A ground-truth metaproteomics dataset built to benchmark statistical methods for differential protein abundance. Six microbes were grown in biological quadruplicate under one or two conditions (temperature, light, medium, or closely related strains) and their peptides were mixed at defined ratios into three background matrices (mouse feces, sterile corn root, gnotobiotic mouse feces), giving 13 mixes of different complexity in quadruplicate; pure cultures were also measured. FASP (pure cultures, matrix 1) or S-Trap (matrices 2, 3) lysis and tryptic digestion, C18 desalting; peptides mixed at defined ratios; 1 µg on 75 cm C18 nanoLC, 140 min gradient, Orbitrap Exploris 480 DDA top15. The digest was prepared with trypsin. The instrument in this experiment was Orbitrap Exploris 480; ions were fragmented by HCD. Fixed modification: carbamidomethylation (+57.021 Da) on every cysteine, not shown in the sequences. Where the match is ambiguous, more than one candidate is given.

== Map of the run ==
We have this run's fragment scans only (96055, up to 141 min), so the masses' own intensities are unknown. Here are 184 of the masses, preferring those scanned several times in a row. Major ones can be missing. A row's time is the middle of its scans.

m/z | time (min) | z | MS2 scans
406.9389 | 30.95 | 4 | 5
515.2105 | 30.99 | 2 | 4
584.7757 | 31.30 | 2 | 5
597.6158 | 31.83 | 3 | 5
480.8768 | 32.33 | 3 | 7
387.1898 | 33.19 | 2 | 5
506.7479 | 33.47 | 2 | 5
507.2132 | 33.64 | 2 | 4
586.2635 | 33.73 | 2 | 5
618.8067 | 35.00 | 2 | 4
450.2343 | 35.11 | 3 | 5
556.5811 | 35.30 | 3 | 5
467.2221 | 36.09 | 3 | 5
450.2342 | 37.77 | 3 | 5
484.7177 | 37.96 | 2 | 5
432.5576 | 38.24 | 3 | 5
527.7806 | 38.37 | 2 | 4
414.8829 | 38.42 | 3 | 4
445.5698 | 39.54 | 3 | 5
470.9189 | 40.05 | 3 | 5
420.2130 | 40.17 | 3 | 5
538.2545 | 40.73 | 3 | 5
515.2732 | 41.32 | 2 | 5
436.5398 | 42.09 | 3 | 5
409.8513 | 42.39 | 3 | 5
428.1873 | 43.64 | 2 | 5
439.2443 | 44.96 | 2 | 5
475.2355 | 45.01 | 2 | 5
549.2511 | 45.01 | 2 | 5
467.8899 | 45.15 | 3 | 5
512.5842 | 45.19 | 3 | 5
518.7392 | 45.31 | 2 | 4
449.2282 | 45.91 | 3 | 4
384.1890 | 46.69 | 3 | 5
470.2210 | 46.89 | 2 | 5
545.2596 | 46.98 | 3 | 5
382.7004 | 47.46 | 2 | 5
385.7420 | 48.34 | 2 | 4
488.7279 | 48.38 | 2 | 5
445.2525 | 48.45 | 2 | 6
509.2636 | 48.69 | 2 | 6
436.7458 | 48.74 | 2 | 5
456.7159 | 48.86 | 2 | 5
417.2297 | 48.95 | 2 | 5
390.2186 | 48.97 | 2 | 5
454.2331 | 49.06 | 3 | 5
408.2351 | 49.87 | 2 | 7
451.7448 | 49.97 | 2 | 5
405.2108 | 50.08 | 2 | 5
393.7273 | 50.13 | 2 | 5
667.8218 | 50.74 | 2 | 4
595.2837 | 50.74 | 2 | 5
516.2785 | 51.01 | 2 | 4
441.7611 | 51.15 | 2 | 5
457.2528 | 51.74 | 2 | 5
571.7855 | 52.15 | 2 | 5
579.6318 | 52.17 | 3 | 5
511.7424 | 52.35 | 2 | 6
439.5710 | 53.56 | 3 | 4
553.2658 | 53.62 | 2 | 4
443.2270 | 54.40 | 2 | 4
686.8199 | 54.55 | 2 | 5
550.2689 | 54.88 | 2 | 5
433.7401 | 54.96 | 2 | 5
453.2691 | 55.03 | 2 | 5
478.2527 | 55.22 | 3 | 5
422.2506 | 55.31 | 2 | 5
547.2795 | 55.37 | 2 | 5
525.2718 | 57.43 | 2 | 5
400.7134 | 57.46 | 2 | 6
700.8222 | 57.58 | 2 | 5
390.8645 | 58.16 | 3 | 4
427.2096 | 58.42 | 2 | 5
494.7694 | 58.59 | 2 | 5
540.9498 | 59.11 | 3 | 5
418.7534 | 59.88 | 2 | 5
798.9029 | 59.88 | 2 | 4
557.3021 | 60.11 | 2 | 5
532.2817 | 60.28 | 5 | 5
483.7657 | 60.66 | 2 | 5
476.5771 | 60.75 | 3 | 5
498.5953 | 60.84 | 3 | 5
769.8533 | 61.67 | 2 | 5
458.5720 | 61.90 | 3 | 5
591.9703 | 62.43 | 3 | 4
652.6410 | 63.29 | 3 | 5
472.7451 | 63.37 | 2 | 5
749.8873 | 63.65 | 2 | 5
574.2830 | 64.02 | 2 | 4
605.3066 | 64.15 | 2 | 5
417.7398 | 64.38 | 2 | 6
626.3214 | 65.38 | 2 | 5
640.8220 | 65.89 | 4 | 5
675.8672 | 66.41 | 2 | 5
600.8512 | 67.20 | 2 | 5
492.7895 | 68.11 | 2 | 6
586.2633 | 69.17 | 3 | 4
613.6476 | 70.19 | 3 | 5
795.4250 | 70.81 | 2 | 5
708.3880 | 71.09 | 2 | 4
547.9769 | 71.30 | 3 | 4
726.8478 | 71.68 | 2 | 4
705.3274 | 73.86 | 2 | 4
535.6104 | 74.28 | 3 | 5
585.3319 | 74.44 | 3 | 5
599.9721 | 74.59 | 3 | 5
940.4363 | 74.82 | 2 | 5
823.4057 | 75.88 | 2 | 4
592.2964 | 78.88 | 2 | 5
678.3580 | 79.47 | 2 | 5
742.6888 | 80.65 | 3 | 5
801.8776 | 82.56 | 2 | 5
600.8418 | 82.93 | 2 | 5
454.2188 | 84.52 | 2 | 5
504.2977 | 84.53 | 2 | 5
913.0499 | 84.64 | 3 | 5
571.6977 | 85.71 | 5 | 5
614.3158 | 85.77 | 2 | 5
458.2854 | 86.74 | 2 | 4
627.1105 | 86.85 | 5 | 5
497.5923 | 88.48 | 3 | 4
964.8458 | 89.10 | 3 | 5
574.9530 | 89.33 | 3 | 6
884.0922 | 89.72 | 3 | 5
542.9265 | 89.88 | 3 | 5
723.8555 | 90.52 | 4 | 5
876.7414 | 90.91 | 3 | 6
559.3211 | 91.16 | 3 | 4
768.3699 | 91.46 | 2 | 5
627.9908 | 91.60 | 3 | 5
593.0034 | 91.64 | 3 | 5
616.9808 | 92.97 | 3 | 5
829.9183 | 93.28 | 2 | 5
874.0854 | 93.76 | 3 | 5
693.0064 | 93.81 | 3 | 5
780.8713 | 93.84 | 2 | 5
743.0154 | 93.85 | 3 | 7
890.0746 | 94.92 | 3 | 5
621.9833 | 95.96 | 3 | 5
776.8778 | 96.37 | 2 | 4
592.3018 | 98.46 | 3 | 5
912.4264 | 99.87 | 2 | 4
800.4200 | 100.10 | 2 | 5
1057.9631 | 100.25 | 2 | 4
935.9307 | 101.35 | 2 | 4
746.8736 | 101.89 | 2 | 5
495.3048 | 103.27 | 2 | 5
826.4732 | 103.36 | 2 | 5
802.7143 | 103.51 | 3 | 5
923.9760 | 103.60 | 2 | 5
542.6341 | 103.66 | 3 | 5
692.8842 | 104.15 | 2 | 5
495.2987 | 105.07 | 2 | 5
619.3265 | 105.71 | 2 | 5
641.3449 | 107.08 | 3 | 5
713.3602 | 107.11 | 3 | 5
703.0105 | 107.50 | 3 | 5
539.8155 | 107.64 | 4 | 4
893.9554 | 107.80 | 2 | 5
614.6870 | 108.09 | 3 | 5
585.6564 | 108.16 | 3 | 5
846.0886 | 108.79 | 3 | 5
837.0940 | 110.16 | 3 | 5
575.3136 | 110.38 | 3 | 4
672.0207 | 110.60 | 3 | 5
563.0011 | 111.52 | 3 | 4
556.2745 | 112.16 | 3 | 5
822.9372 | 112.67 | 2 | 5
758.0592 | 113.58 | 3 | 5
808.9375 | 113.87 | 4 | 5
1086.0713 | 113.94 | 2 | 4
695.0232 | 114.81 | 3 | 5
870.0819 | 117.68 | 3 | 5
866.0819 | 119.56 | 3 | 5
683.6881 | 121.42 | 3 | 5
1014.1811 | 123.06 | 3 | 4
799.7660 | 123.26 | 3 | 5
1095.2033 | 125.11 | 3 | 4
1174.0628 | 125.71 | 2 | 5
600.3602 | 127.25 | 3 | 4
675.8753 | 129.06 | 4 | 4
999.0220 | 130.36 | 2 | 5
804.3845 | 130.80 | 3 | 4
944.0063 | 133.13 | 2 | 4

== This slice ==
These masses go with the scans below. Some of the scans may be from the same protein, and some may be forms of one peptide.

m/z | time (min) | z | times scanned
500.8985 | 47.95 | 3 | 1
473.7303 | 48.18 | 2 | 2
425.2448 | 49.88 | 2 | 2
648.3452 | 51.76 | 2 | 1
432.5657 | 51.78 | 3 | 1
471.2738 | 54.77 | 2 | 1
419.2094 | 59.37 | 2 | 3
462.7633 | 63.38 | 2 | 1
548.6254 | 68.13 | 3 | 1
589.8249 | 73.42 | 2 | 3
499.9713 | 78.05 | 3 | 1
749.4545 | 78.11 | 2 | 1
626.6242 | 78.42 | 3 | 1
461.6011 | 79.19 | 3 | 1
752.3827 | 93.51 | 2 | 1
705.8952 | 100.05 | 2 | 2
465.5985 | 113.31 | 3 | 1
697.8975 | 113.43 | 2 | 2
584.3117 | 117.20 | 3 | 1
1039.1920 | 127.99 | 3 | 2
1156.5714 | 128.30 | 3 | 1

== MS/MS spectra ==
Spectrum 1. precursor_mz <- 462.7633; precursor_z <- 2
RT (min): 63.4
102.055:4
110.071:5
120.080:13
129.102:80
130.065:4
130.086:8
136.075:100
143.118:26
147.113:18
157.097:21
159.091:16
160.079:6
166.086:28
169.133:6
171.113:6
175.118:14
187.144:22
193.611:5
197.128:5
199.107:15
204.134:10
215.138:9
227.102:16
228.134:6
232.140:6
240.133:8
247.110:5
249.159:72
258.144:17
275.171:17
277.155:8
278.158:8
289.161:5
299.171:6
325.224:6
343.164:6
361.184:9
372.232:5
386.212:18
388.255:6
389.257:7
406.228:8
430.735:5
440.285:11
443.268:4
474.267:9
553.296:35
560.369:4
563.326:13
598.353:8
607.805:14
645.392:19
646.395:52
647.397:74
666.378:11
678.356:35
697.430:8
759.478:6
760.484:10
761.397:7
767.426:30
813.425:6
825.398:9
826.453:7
Marked peaks: 120.080 (imm. F), 129.102 (a2), 130.086 (y1-NH3), 147.113 (y1), 157.097 (b2), 240.133 (b3-H2O), 258.144 (b3), 277.155 (y5 2+), 406.228 (y4), 553.296 (y5), 666.378 (y6), 767.426 (y7)
What it could be:
* GVTIFSTAK at M+1, confident, 99%

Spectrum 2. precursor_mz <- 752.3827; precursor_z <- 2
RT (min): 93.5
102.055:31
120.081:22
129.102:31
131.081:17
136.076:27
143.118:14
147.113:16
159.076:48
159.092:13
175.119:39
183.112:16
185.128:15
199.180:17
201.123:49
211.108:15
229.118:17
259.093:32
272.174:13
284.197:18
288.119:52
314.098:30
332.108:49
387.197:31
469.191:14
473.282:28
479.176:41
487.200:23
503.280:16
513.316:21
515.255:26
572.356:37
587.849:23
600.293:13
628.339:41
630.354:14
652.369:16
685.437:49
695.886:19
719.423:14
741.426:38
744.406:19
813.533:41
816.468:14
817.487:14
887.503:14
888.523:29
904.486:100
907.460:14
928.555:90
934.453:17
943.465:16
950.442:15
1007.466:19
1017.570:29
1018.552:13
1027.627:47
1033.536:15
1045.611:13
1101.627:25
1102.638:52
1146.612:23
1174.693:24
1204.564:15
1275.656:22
Marked peaks: 102.055 (a1), 136.076 (imm. Y), 175.119 (y1), 201.123 (a2), 211.108 (b2-H2O), 229.118 (b2), 387.197 (y3), 469.191 (b4-H2O), 487.200 (b4), 515.255 (y4), 628.339 (y5), 741.426 (y6), 904.486 (y7), 1017.570 (y8), 1146.612 (y9), 1275.656 (y10)
What it could be:
* EVEEIYIIQPDR, probable, 90%

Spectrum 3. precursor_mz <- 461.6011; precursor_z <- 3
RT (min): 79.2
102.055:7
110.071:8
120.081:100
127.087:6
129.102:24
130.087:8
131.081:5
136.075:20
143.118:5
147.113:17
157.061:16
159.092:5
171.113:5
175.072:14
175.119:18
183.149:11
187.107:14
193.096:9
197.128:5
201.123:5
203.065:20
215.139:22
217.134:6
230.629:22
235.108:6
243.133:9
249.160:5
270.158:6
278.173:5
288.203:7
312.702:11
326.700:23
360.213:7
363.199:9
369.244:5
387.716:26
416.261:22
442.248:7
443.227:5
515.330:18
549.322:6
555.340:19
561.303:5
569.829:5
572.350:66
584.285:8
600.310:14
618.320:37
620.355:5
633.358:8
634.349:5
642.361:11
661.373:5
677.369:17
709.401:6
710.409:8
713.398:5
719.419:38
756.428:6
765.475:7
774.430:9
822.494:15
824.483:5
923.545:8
Marked peaks: 159.092 (imm. W), 175.119 (y1), 230.629 (y4 2+), 278.173 (b4 2+), 326.700 (b5 2+), 363.199 (y3), 443.227 (y4-NH3), 549.322 (y10 2+), 555.340 (b4), 561.303 (y5), 600.310 (y6-H2O), 618.320 (y6), 633.358 (y11-H2O 2+), 642.361 (y11 2+), 713.398 (y7-H2O), 765.475 (b6), 822.494 (b7), 923.545 (b8)
What it could be:
* VWRLPIGTPTSR, confident, 99%

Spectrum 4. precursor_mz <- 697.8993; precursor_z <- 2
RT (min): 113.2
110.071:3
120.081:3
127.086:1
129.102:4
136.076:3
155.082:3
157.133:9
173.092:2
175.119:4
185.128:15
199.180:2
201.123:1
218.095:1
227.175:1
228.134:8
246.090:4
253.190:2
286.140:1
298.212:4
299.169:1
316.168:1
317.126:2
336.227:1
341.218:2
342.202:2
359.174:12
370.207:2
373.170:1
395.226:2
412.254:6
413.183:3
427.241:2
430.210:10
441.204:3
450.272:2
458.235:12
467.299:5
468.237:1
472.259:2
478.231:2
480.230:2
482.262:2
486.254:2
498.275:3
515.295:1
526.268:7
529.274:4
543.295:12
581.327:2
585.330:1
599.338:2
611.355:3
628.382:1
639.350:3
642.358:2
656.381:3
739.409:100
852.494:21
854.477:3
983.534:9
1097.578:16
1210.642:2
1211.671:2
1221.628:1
Marked peaks: 127.086 (PG-CO internal), 155.082 (PG internal), 157.133 (a2), 175.119 (y1), 185.128 (b2), 199.180 (LI-CO internal), 218.095 (NM-CO internal), 227.175 (LI internal), 228.134 (IN internal), 246.090 (NM internal), 298.212 (b3), 341.218 (LIN internal), 359.174 (INM internal), 370.207 (y7 2+), 395.226 (b4-NH3), 412.254 (b4), 441.204 (y4-NH3), 458.235 (y4), 472.259 (LINM internal), 526.268 (b5-NH3), 529.274 (y5), 543.295 (b5), 628.382 (a6), 639.350 (b6-NH3), 642.358 (y6), 656.381 (b6), 739.409 (y7), 852.494 (y8), 983.534 (y9), 1097.578 (y10)
What it could be:
* ALINMLPLAPGER, probable, 90%

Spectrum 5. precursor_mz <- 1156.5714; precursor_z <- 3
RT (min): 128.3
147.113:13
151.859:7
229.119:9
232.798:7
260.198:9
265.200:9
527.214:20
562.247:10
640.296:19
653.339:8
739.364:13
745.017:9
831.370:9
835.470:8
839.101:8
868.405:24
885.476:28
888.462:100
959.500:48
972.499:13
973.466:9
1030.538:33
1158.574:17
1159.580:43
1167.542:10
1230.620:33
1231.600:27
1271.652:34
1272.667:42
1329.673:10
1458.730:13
Marked peaks: 147.113 (y1), 229.119 (b2), 260.198 (y2), 527.214 (PGDQE internal), 562.247 (b5), 640.296 (PGDQEL internal), 885.476 (b8), 888.462 (y9), 959.500 (y10), 972.499 (b9), 1030.538 (y11), 1158.574 (b11), 1159.580 (y12), 1230.620 (y13), 1271.652 (b12), 1329.673 (y14), 1458.730 (y15)
What it could be:
* EVFADPLLSGELPGDQELVEVAEAAPNAASGMIK, probable, 90%

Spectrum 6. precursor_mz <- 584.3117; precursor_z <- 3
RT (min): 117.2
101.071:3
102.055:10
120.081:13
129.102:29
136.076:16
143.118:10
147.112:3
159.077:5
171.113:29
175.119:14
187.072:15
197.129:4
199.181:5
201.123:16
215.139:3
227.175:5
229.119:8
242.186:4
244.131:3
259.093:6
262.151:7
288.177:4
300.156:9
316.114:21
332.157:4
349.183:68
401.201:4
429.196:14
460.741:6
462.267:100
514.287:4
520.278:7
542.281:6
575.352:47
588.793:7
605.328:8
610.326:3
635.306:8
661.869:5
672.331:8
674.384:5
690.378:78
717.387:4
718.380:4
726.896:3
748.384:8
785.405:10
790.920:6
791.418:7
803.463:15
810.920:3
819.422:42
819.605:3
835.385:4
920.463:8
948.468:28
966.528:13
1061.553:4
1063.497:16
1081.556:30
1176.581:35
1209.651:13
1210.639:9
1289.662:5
Marked peaks: 102.055 (imm. E), 136.076 (imm. Y), 143.118 (a2), 159.077 (GE-CO internal), 171.113 (b2), 175.119 (y1), 187.072 (GE internal), 199.181 (IL-CO internal), 201.123 (LS internal), 227.175 (IL internal), 229.119 (LD internal), 242.186 (IK internal), 244.131 (KD internal), 259.093 (EE internal), 262.151 (y2), 288.177 (y5 2+), 300.156 (b3), 316.114 (GEE internal), 332.157 (y3-NH3), 349.183 (y3), 401.201 (a4), 429.196 (b4), 462.267 (y4), 514.287 (a5), 520.278 (IKDY internal), 542.281 (b5), 575.352 (y5), 588.793 (b10 2+), 605.328 (y10 2+), 661.869 (y11 2+), 690.378 (y6), 717.387 (y12-H2O 2+), 785.405 (b7), 790.920 (y13 2+), 791.418 (y13 2+ iso1), 803.463 (y7), 819.422 (y14 2+), 948.468 (b8), 966.528 (y8), 1061.553 (b9), 1081.556 (y9), 1176.581 (b10), 1209.651 (y10), 1289.662 (b11)
What it could be:
* IGEEIKDYLDILSSR, confident, 99%

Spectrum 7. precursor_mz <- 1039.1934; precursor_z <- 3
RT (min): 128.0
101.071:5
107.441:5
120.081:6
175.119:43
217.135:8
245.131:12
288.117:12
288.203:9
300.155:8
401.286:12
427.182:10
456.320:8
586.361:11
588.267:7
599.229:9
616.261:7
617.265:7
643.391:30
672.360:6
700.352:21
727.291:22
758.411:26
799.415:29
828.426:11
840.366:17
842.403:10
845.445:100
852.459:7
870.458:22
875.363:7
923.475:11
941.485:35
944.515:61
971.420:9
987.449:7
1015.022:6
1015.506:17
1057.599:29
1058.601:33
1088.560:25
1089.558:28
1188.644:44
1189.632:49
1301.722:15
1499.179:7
Marked peaks: 101.071 (imm. Q), 120.081 (imm. F), 175.119 (y1), 217.135 (IM-CO internal), 245.131 (IM internal), 288.117 (b3), 288.203 (y2), 300.155 (GEI internal), 401.286 (y3), 427.182 (PVDD internal), 586.361 (y5), 599.229 (PVDDGD internal), 643.391 (y6), 672.360 (a7), 700.352 (b7), 758.411 (y7), 799.415 (b8), 828.426 (y8-NH3), 845.445 (y8), 852.459 (b9-H2O), 870.458 (b9), 923.475 (b10-H2O), 941.485 (b10), 944.515 (y9), 1057.599 (y10), 1058.601 (y10 iso1), 1088.560 (b11), 1089.558 (b11 iso1), 1188.644 (y11), 1301.722 (y12)
What it could be:
* TGEIGELVAAFPVDDGDQIMLVSDGGQLIR, confident, 99%

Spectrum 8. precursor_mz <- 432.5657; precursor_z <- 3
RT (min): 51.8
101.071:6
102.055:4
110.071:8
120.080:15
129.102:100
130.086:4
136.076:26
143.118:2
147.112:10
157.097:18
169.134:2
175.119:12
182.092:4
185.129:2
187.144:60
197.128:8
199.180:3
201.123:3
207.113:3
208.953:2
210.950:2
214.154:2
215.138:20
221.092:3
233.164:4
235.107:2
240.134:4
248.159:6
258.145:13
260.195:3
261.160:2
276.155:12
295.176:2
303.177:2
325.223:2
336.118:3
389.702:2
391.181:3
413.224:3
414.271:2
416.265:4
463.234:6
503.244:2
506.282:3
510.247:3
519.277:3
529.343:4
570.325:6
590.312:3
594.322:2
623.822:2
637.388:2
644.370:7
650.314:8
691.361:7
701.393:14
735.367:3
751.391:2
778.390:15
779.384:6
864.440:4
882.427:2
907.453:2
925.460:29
Marked peaks: 102.055 (imm. E), 120.080 (imm. F), 129.102 (a2), 130.086 (y1-NH3), 147.112 (y1), 157.097 (b2), 187.144 (TI-CO internal), 197.128 (TI-H2O internal), 201.123 (VT internal), 207.113 (FS-CO internal), 215.138 (TI internal), 233.164 (IF-CO internal), 235.107 (FS internal), 240.134 (b3-H2O), 258.145 (b3), 261.160 (IF internal), 276.155 (y2), 389.702 (y7 2+), 391.181 (y3), 463.234 (y8 2+), 519.277 (y4), 590.312 (y5), 691.361 (y6), 778.390 (y7), 907.453 (y8-H2O), 925.460 (y8)
What it could be:
* GVTIFSTAKDEK, confident, 99%
Likely interfering peptide: YGDIIQR (2+), giving 175.119 (y1), 221.092 (b2), 303.177 (y2), 336.118 (b3), 529.343 (y4), 644.370 (y5), 701.393 (y6)

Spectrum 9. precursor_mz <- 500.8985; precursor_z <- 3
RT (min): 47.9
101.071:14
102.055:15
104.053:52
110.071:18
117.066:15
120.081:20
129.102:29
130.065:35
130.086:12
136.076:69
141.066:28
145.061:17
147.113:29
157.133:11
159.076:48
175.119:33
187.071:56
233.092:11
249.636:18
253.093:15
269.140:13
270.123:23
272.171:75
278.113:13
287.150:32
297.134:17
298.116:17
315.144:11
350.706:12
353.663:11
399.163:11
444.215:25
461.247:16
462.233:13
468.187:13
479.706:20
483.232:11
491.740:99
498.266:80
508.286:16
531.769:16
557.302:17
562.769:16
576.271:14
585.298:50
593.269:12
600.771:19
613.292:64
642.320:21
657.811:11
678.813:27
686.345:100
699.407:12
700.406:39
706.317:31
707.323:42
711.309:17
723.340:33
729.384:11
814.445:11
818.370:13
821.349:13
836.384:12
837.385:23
Marked peaks: 102.055 (imm. E), 104.053 (imm. M), 117.066 (a2), 120.081 (imm. F), 145.061 (b2), 175.119 (y1), 508.286 (y4), 562.769 (y9 2+), 613.292 (y10 2+), 678.813 (y11 2+), 707.323 (y12 2+)
What it could be:
* SGMTTRDEDFVSR, confident, 99%

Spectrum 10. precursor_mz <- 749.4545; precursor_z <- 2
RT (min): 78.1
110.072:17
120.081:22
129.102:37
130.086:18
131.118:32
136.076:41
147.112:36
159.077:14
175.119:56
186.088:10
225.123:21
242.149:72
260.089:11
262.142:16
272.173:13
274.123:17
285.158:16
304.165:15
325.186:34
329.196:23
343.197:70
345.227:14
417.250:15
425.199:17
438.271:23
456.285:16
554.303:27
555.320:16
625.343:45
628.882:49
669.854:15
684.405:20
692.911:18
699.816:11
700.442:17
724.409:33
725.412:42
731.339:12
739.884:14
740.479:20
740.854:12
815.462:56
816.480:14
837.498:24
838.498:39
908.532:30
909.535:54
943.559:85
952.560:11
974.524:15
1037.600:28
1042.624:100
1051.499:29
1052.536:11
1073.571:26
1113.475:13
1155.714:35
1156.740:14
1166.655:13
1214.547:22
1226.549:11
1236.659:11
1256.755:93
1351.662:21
Marked peaks: 175.119 (y1), 225.123 (b2-NH3), 242.149 (b2), 325.186 (b3-H2O), 343.197 (b3), 345.227 (y3), 438.271 (b4-H2O), 456.285 (b4), 628.882 (y11 2+), 684.405 (y12-NH3 2+), 692.911 (y12 2+), 700.442 (y6), 815.462 (y7), 943.559 (y8), 1042.624 (y9), 1155.714 (y10), 1256.755 (y11)
What it could be:
* IQTIVKDELIAVR, possible, 50%
* IQTIVKDELLAVR, possible, 50%
These differ only by I and L, which have the same mass.

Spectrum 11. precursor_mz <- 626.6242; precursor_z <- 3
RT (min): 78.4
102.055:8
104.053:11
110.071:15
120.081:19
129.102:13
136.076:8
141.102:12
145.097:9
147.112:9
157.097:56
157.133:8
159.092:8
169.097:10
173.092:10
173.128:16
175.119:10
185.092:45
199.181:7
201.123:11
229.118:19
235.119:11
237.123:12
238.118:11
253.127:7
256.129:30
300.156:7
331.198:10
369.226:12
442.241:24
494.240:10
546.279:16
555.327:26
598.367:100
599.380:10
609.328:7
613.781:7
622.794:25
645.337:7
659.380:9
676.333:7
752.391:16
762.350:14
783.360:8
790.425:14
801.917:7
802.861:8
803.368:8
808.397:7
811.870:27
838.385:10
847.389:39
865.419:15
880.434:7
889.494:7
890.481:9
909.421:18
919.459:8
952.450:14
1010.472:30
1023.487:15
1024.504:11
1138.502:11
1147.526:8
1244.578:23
Marked peaks: 110.071 (imm. H), 120.081 (imm. F), 141.102 (PA-CO internal), 157.097 (a2), 159.092 (imm. W), 169.097 (PA internal), 175.119 (y1), 185.092 (b2), 235.119 (PH internal), 238.118 (b3-H2O), 256.129 (b3), 546.279 (y4), 622.794 (y10 2+), 762.350 (y6), 783.360 (y13 2+), 802.861 (y14-H2O 2+), 803.368 (y14-H2O 2+ iso1), 811.870 (y14 2+), 838.385 (y15-H2O 2+), 847.389 (y15 2+), 909.421 (y7), 1010.472 (y8), 1147.526 (y9), 1244.578 (y10)
What it could be:
* SPAGSSFPHTFTDQWGR, confident, 99%

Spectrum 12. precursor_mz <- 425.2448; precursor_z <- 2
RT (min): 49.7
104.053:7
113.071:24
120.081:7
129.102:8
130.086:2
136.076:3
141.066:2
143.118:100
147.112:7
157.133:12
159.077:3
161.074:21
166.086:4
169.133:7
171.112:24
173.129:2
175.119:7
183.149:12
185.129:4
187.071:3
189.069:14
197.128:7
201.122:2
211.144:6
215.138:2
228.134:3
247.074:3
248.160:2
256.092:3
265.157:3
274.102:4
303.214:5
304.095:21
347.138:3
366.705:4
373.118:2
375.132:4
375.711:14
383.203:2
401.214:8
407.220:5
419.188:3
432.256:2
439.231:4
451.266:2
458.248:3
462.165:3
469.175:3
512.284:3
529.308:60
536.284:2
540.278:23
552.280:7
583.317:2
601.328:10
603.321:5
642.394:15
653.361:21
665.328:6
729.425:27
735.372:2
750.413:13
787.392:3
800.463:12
Marked peaks: 136.076 (imm. Y), 169.133 (a2), 175.119 (y1), 197.128 (b2), 366.705 (y6-H2O 2+), 375.711 (y6 2+), 439.231 (y3), 540.278 (y4), 653.361 (y5), 750.413 (y6)
What it could be:
* VPLTTYR, confident, 98%
Likely interfering peptide: AVGMDASLPERK (3+), giving 147.112 (y1), 171.112 (b2), 228.134 (b3), 303.214 (y2), 432.256 (y3), 529.308 (y4), 642.394 (y5), 729.425 (y6), 800.463 (y7)

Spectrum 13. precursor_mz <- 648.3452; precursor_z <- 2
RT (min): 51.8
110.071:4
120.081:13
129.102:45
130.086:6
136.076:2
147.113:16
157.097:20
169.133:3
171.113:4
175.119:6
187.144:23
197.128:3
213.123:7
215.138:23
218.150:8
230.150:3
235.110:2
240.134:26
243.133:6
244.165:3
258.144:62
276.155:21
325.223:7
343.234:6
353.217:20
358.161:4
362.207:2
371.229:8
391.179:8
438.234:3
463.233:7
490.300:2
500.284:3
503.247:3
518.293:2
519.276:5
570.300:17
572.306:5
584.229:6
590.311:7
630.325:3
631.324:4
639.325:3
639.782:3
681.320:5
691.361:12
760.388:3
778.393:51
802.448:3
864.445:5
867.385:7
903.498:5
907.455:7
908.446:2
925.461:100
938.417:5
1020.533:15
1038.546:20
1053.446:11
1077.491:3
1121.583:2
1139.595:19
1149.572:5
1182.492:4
Same neutral mass as scan 8, in a different charge state and at about the same time. Recurring here: that scan's y2, y3, y4, y5, y6, y7, y8 and y8 2+.
Marked peaks: 120.081 (imm. F), 129.102 (a2), 130.086 (y1-NH3), 147.113 (y1), 157.097 (b2), 187.144 (TI-CO internal), 197.128 (TI-H2O internal), 215.138 (TI internal), 230.150 (a3), 240.134 (b3-H2O), 258.144 (b3), 276.155 (y2), 343.234 (a4), 353.217 (b4-H2O), 362.207 (TIF internal), 371.229 (b4), 391.179 (y3), 463.233 (y8 2+), 490.300 (a5), 500.284 (b5-H2O), 518.293 (b5), 519.276 (y4), 570.300 (y10 2+), 572.306 (y5-H2O), 590.311 (y5), 691.361 (y6), 760.388 (y7-H2O), 778.393 (y7), 907.455 (y8-H2O), 925.461 (y8), 1020.533 (b10), 1038.546 (y9), 1121.583 (y10-H2O), 1139.595 (y10), 1149.572 (b11)
What it could be:
* GVTIFSTAKDEK, confident, 99%
Likely interfering peptide: IEDAGEGADGFSK (2+), giving 243.133 (b2), 358.161 (b3), 438.234 (y4), 681.320 (y7), 867.385 (y9), 938.417 (y10), 1053.446 (y11), 1182.492 (y12)

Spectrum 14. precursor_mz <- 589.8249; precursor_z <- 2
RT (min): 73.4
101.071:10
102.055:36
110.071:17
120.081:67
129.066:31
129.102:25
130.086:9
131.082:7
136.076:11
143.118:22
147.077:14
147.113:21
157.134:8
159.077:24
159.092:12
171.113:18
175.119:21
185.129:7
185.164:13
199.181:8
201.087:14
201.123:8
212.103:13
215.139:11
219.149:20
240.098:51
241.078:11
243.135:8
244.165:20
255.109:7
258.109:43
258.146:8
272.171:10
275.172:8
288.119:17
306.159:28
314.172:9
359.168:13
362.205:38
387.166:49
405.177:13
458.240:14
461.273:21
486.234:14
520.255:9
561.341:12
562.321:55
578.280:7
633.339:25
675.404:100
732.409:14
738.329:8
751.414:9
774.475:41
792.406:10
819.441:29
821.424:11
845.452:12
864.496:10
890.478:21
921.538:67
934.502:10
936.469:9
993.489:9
Marked peaks: 101.071 (imm. Q), 102.055 (a1), 120.081 (imm. F), 129.102 (y1-H2O), 130.086 (y1-NH3), 147.113 (y1), 201.123 (TV internal), 215.139 (LT internal), 240.098 (b2-H2O), 258.109 (b2), 258.146 (y2-NH3), 275.172 (y2), 362.205 (y3), 387.166 (b3-H2O), 405.177 (b3), 461.273 (y4), 486.234 (b4-H2O), 562.321 (y5), 675.404 (y6), 774.475 (y7), 921.538 (y8)
What it could be:
* EQFVLTVSQK, confident, 99%

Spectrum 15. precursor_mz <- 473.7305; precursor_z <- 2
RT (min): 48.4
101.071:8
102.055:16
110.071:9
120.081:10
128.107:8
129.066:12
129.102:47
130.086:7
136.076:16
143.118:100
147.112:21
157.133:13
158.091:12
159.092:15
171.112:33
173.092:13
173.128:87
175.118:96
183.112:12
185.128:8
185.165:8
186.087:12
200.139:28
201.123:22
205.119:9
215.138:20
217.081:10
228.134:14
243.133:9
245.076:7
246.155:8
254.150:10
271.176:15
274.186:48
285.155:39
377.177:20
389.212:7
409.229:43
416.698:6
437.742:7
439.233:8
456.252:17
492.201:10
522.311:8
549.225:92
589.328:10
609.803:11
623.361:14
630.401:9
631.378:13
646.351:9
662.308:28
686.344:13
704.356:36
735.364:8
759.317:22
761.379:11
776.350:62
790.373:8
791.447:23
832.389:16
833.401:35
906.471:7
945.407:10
Marked peaks: 143.118 (a2), 158.091 (y1-NH3), 171.112 (b2), 175.118 (y1), 285.155 (b3), 377.177 (y3), 492.201 (y4), 549.225 (y5), 662.308 (y6), 759.317 (y7-NH3), 776.350 (y7)
What it could be:
* GINLGDSDR, probable, 95%
Likely interfering peptide: VTAIKDPATLPHR (3+), giving 201.123 (b2), 409.229 (y3), 522.311 (y4), 623.361 (y5), 791.447 (y7), 906.471 (y8)

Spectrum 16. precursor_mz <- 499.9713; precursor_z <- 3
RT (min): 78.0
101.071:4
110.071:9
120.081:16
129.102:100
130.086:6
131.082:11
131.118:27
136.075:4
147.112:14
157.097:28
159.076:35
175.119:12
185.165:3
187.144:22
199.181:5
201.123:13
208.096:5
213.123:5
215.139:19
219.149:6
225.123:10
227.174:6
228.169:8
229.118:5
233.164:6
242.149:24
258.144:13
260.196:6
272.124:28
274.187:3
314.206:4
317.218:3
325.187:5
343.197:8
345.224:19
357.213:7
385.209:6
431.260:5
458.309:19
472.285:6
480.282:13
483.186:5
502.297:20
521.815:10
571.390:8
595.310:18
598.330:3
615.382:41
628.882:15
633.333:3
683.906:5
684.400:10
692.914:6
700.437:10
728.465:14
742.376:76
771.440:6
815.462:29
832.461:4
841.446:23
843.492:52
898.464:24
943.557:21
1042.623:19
Marked peaks: 101.071 (imm. Q), 175.119 (y1), 225.123 (b2-NH3), 242.149 (b2), 274.187 (y2), 314.206 (TIV internal), 325.187 (b3-H2O), 343.197 (b3), 345.224 (y3), 458.309 (y4), 472.285 (y8 2+), 521.815 (y9 2+), 571.390 (y5), 628.882 (y11 2+), 683.906 (y12-H2O 2+), 684.400 (y12-NH3 2+), 692.914 (y12 2+), 700.437 (y6), 815.462 (y7), 943.557 (y8), 1042.623 (y9)
What it could be:
* IQTIVKDELIAVR, possible, 50%
* IQTIVKDELLAVR, possible, 50%
These differ only by I and L, which have the same mass.
Likely interfering peptide: GVDILANAVK (2+), giving 147.112 (y1), 157.097 (b2), 272.124 (b3), 317.218 (y3), 385.209 (b4), 431.260 (y4), 502.297 (y5), 615.382 (y6), 728.465 (y7), 843.492 (y8)

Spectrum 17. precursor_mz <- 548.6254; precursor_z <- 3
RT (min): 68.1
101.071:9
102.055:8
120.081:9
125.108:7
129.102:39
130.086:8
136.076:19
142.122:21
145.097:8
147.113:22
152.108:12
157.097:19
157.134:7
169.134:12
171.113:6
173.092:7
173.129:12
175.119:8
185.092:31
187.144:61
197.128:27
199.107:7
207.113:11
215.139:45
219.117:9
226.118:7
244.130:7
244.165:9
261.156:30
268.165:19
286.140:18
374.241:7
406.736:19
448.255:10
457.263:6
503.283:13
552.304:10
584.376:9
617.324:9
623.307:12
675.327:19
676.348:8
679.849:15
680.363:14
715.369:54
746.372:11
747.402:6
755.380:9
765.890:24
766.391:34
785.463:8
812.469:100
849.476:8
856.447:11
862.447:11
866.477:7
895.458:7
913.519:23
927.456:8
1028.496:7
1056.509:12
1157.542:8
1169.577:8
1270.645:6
Marked peaks: 102.055 (imm. E), 129.102 (y1-H2O), 130.086 (y1-NH3), 147.113 (y1), 187.144 (a2), 197.128 (b2-H2O), 215.139 (b2), 244.130 (y2-NH3), 261.156 (y2), 268.165 (b3-H2O), 286.140 (IGD internal), 374.241 (y3), 503.283 (y4), 623.307 (y11 2+), 675.327 (y6), 679.849 (y12 2+), 715.369 (y13 2+), 765.890 (y14 2+), 766.391 (y14 2+ iso1), 856.447 (b8), 1270.645 (b12)
What it could be:
* LTALGRDEIGDELNK, confident, 99%

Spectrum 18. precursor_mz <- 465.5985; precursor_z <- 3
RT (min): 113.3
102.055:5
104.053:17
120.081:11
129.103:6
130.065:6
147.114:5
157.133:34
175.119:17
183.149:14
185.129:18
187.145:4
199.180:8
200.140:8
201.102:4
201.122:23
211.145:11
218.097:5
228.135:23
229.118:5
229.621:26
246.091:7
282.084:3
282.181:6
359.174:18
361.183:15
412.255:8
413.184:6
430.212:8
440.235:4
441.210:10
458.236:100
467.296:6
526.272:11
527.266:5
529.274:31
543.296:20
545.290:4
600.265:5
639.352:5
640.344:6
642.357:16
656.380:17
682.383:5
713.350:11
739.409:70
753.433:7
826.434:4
Same neutral mass as scan 4, at another charge and at about the same time. Shared peaks include scan 4's b4, b5, b6, y1, y4, y5, y6 and y7.
Marked peaks: 102.055 (imm. E), 104.053 (imm. M), 157.133 (a2), 175.119 (y1), 183.149 (LP-CO internal), 185.129 (b2), 200.140 (IN-CO internal), 211.145 (LP internal), 218.097 (NM-CO internal), 228.135 (IN internal), 229.621 (y4 2+), 246.091 (NM internal), 282.181 (PLA internal), 359.174 (INM internal), 361.183 (y3), 412.255 (b4), 441.210 (y4-NH3), 458.236 (y4), 526.272 (b5-NH3), 529.274 (y5), 543.296 (b5), 639.352 (b6-NH3), 642.357 (y6), 656.380 (b6), 739.409 (y7), 753.433 (b7)
What it could be:
* ALINMLPLAPGER, confident, 99%

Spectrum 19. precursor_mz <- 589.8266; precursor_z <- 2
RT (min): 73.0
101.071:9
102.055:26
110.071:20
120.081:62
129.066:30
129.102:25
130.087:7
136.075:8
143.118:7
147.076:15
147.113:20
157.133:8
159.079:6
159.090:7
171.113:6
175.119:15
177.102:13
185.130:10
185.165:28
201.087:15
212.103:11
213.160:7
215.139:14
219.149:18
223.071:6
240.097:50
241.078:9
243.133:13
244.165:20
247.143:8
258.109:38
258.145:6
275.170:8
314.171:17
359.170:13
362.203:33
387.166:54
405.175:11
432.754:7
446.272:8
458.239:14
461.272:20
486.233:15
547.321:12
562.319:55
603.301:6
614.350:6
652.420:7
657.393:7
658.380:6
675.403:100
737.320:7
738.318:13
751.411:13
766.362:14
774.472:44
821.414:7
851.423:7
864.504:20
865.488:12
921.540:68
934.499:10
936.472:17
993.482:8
Same precursor as scan 14 and at about the same time. Recurring here: scan 14's y1, y2, y3, y4, y5, y6, y7 and y8.
Marked peaks: 101.071 (imm. Q), 102.055 (a1), 120.081 (imm. F), 129.102 (y1-H2O), 130.087 (y1-NH3), 147.113 (y1), 185.165 (VL-CO internal), 213.160 (VL internal), 215.139 (LT internal), 219.149 (FV-CO internal), 240.097 (b2-H2O), 247.143 (FV internal), 258.109 (b2), 258.145 (y2-NH3), 275.170 (y2), 362.203 (y3), 387.166 (b3-H2O), 405.175 (b3), 461.272 (y4), 486.233 (b4-H2O), 562.319 (y5), 657.393 (y6-H2O), 658.380 (y6-NH3), 675.403 (y6), 774.472 (y7), 921.540 (y8)
What it could be:
* EQFVLTVSQK, confident, 99%

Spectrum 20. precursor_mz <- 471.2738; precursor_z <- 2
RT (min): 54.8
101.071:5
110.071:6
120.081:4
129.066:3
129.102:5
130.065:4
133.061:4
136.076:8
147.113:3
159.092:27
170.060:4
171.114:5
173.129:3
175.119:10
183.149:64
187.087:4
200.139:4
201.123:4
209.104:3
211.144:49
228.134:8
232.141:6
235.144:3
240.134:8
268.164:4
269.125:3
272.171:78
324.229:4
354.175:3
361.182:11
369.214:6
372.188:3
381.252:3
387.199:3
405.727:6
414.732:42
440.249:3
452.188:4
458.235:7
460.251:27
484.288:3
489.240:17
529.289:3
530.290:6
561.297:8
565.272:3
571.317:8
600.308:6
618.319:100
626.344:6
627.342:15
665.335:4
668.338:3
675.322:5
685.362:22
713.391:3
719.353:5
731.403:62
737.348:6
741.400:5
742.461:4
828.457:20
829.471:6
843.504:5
Compared with scan 3, this peptide measures about 441.25 Da lighter. Recurring here: that scan's y1, y5 and y6. Moved by the same mass: that scan's b6 to 324.229 (b3 here), b7 to 381.252 (b4 here).
Marked peaks: 171.114 (IG internal), 175.119 (y1), 183.149 (a2), 211.144 (b2), 268.164 (PIG internal), 324.229 (b3), 369.214 (PIGT internal), 381.252 (b4), 405.727 (y8-H2O 2+), 414.732 (y8 2+), 460.251 (y4), 561.297 (y5), 600.308 (y6-H2O), 618.319 (y6), 713.391 (y7-H2O), 731.403 (y7), 828.457 (y8)
What it could be:
* LPIGTPTSR, confident, 99%
Likely interfering peptide: GSINLADPR (2+), giving 272.171 (y2), 372.188 (b4), 387.199 (y3), 458.235 (y4), 571.317 (y5), 685.362 (y6)

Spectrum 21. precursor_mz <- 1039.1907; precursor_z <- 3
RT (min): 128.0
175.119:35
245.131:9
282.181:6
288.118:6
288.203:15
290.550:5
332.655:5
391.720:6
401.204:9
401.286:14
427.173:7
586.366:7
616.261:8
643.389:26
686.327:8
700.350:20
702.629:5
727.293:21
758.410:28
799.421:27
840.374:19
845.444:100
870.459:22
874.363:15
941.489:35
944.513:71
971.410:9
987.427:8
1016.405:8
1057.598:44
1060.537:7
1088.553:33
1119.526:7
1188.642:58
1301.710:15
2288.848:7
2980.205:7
Same precursor as scan 7 and at about the same time. The peaks in common include that scan's y5, y6, y7, y8, y9, y10, y11 and y12.
Marked peaks: 175.119 (y1), 245.131 (IM internal), 288.118 (b3), 288.203 (y2), 401.204 (b4), 401.286 (y3), 586.366 (y5), 643.389 (y6), 700.350 (b7), 758.410 (y7), 799.421 (b8), 845.444 (y8), 870.459 (b9), 941.489 (b10), 944.513 (y9), 1057.598 (y10), 1088.553 (b11), 1188.642 (y11), 1301.710 (y12)
What it could be:
* TGEIGELVAAFPVDDGDQIMLVSDGGQLIR, confident, 99%

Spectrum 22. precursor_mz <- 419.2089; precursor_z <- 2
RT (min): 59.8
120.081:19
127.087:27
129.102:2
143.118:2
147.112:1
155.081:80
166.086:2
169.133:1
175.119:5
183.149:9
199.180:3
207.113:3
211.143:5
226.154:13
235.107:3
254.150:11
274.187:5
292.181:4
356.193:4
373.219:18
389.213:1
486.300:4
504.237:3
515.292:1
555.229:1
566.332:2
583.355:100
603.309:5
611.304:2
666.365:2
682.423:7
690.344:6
Marked peaks: 120.081 (imm. F), 175.119 (y1), 207.113 (a2), 235.107 (b2), 274.187 (y2), 389.213 (y3), 504.237 (y4), 603.309 (y5), 690.344 (y6)
What it could be:
* FSVDDVR, probable, 90%
Likely interfering peptide: GPVPLPTR (2+), giving 155.081 (b2), 254.150 (b3), 373.219 (y3), 486.300 (y4), 583.355 (y5), 682.423 (y6)

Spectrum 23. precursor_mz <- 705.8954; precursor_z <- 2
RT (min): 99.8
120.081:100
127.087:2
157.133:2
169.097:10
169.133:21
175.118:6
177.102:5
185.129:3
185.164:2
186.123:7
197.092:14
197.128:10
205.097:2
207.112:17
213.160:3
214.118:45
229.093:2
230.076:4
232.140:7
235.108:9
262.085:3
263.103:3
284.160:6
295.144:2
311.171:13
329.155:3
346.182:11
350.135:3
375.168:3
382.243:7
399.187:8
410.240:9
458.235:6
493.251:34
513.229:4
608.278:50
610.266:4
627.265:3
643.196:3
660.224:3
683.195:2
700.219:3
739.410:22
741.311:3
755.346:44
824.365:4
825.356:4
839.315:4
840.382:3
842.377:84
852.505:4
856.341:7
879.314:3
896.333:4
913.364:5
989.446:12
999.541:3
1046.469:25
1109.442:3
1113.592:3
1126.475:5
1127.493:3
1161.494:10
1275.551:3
Against scan 4, the neutral mass is about 15.99 Da heavier. Recurring here: that scan's b2, y1, y4, y7 and y8. Moved by the same mass: that scan's y9 to 999.541, y10 to 1113.592.
Marked peaks: 157.133 (a2), 175.118 (y1), 185.129 (b2), 458.235 (y4), 739.410 (y7), 852.505 (y8), 999.541 (y9), 1113.592 (y10)
What it could be:
* ALINM(ox)LPLAPGER, probable, 90%
Likely interfering peptide: VNPVSDNNNDGFSFDFNGR (3+), giving 214.118 (b2), 232.140 (y2), 311.171 (b3), 346.182 (y3), 410.240 (b4), 493.251 (y4), 608.278 (y5), 755.346 (y6), 840.382 (b8), 842.377 (y7), 989.446 (y8), 1046.469 (y9), 1126.475 (b11), 1161.494 (y10), 1275.551 (y11)

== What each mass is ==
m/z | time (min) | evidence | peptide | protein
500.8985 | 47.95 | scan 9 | SGMTTRDEDFVSR | gyrA
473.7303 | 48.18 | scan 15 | GINLGDSDR | gyrA
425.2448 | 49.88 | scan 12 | VPLTTYR | gyrA
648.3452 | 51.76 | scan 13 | GVTIFSTAKDEK | gyrA
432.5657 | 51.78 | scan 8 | GVTIFSTAKDEK | gyrA
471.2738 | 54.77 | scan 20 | LPIGTPTSR | gyrA
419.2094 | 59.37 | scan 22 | FSVDDVR | gyrA
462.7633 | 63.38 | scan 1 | GVTIFSTAK at M+1 | gyrA
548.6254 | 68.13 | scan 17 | LTALGRDEIGDELNK | gyrA
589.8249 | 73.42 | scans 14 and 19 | EQFVLTVSQK | gyrA
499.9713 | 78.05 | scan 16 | IQTIVKDELIAVR (I or L uncertain) | gyrA
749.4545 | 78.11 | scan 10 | IQTIVKDELIAVR (I or L uncertain) | gyrA
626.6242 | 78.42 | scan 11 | SPAGSSFPHTFTDQWGR | Transmembrane protein (Q1M391)
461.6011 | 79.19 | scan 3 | VWRLPIGTPTSR | gyrA
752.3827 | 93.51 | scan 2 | EVEEIYIIQPDR | Transmembrane protein (Q1M391)
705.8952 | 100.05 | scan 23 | ALINM(ox)LPLAPGER | gyrA
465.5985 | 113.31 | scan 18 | ALINMLPLAPGER | gyrA
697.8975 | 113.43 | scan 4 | ALINMLPLAPGER | gyrA
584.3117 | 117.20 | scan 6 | IGEEIKDYLDILSSR | gyrA
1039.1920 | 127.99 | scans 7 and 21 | TGEIGELVAAFPVDDGDQIMLVSDGGQLIR | gyrA
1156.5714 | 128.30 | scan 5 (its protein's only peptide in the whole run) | EVFADPLLSGELPGDQELVEVAEAAPNAASGMIK | HTH transcriptional regulator (Q1ML97) (rests on one peptide)

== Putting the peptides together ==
- Scans 1, 3, 4, 6, 7, 8, 9, 10, 12, 13, 14, 15, 16, 17, 18, 19, 20, 21, 22 and 23: 14 peptides of DNA gyrase subunit A (gyrA, Q1MGM8, Rhizobium johnstonii). These scans cover residues 465-494, 497-509, 551-557, 567-579, 603-614, 617-629, 709-715, 727-735, 798-807, 836-865 and 880-891 of its 945 residues.
- Scans 2 and 11: 2 peptides of Transmembrane protein (pRL120726, Q1M391, Rhizobium johnstonii). These scans cover residues 74-102 of its 120 residues.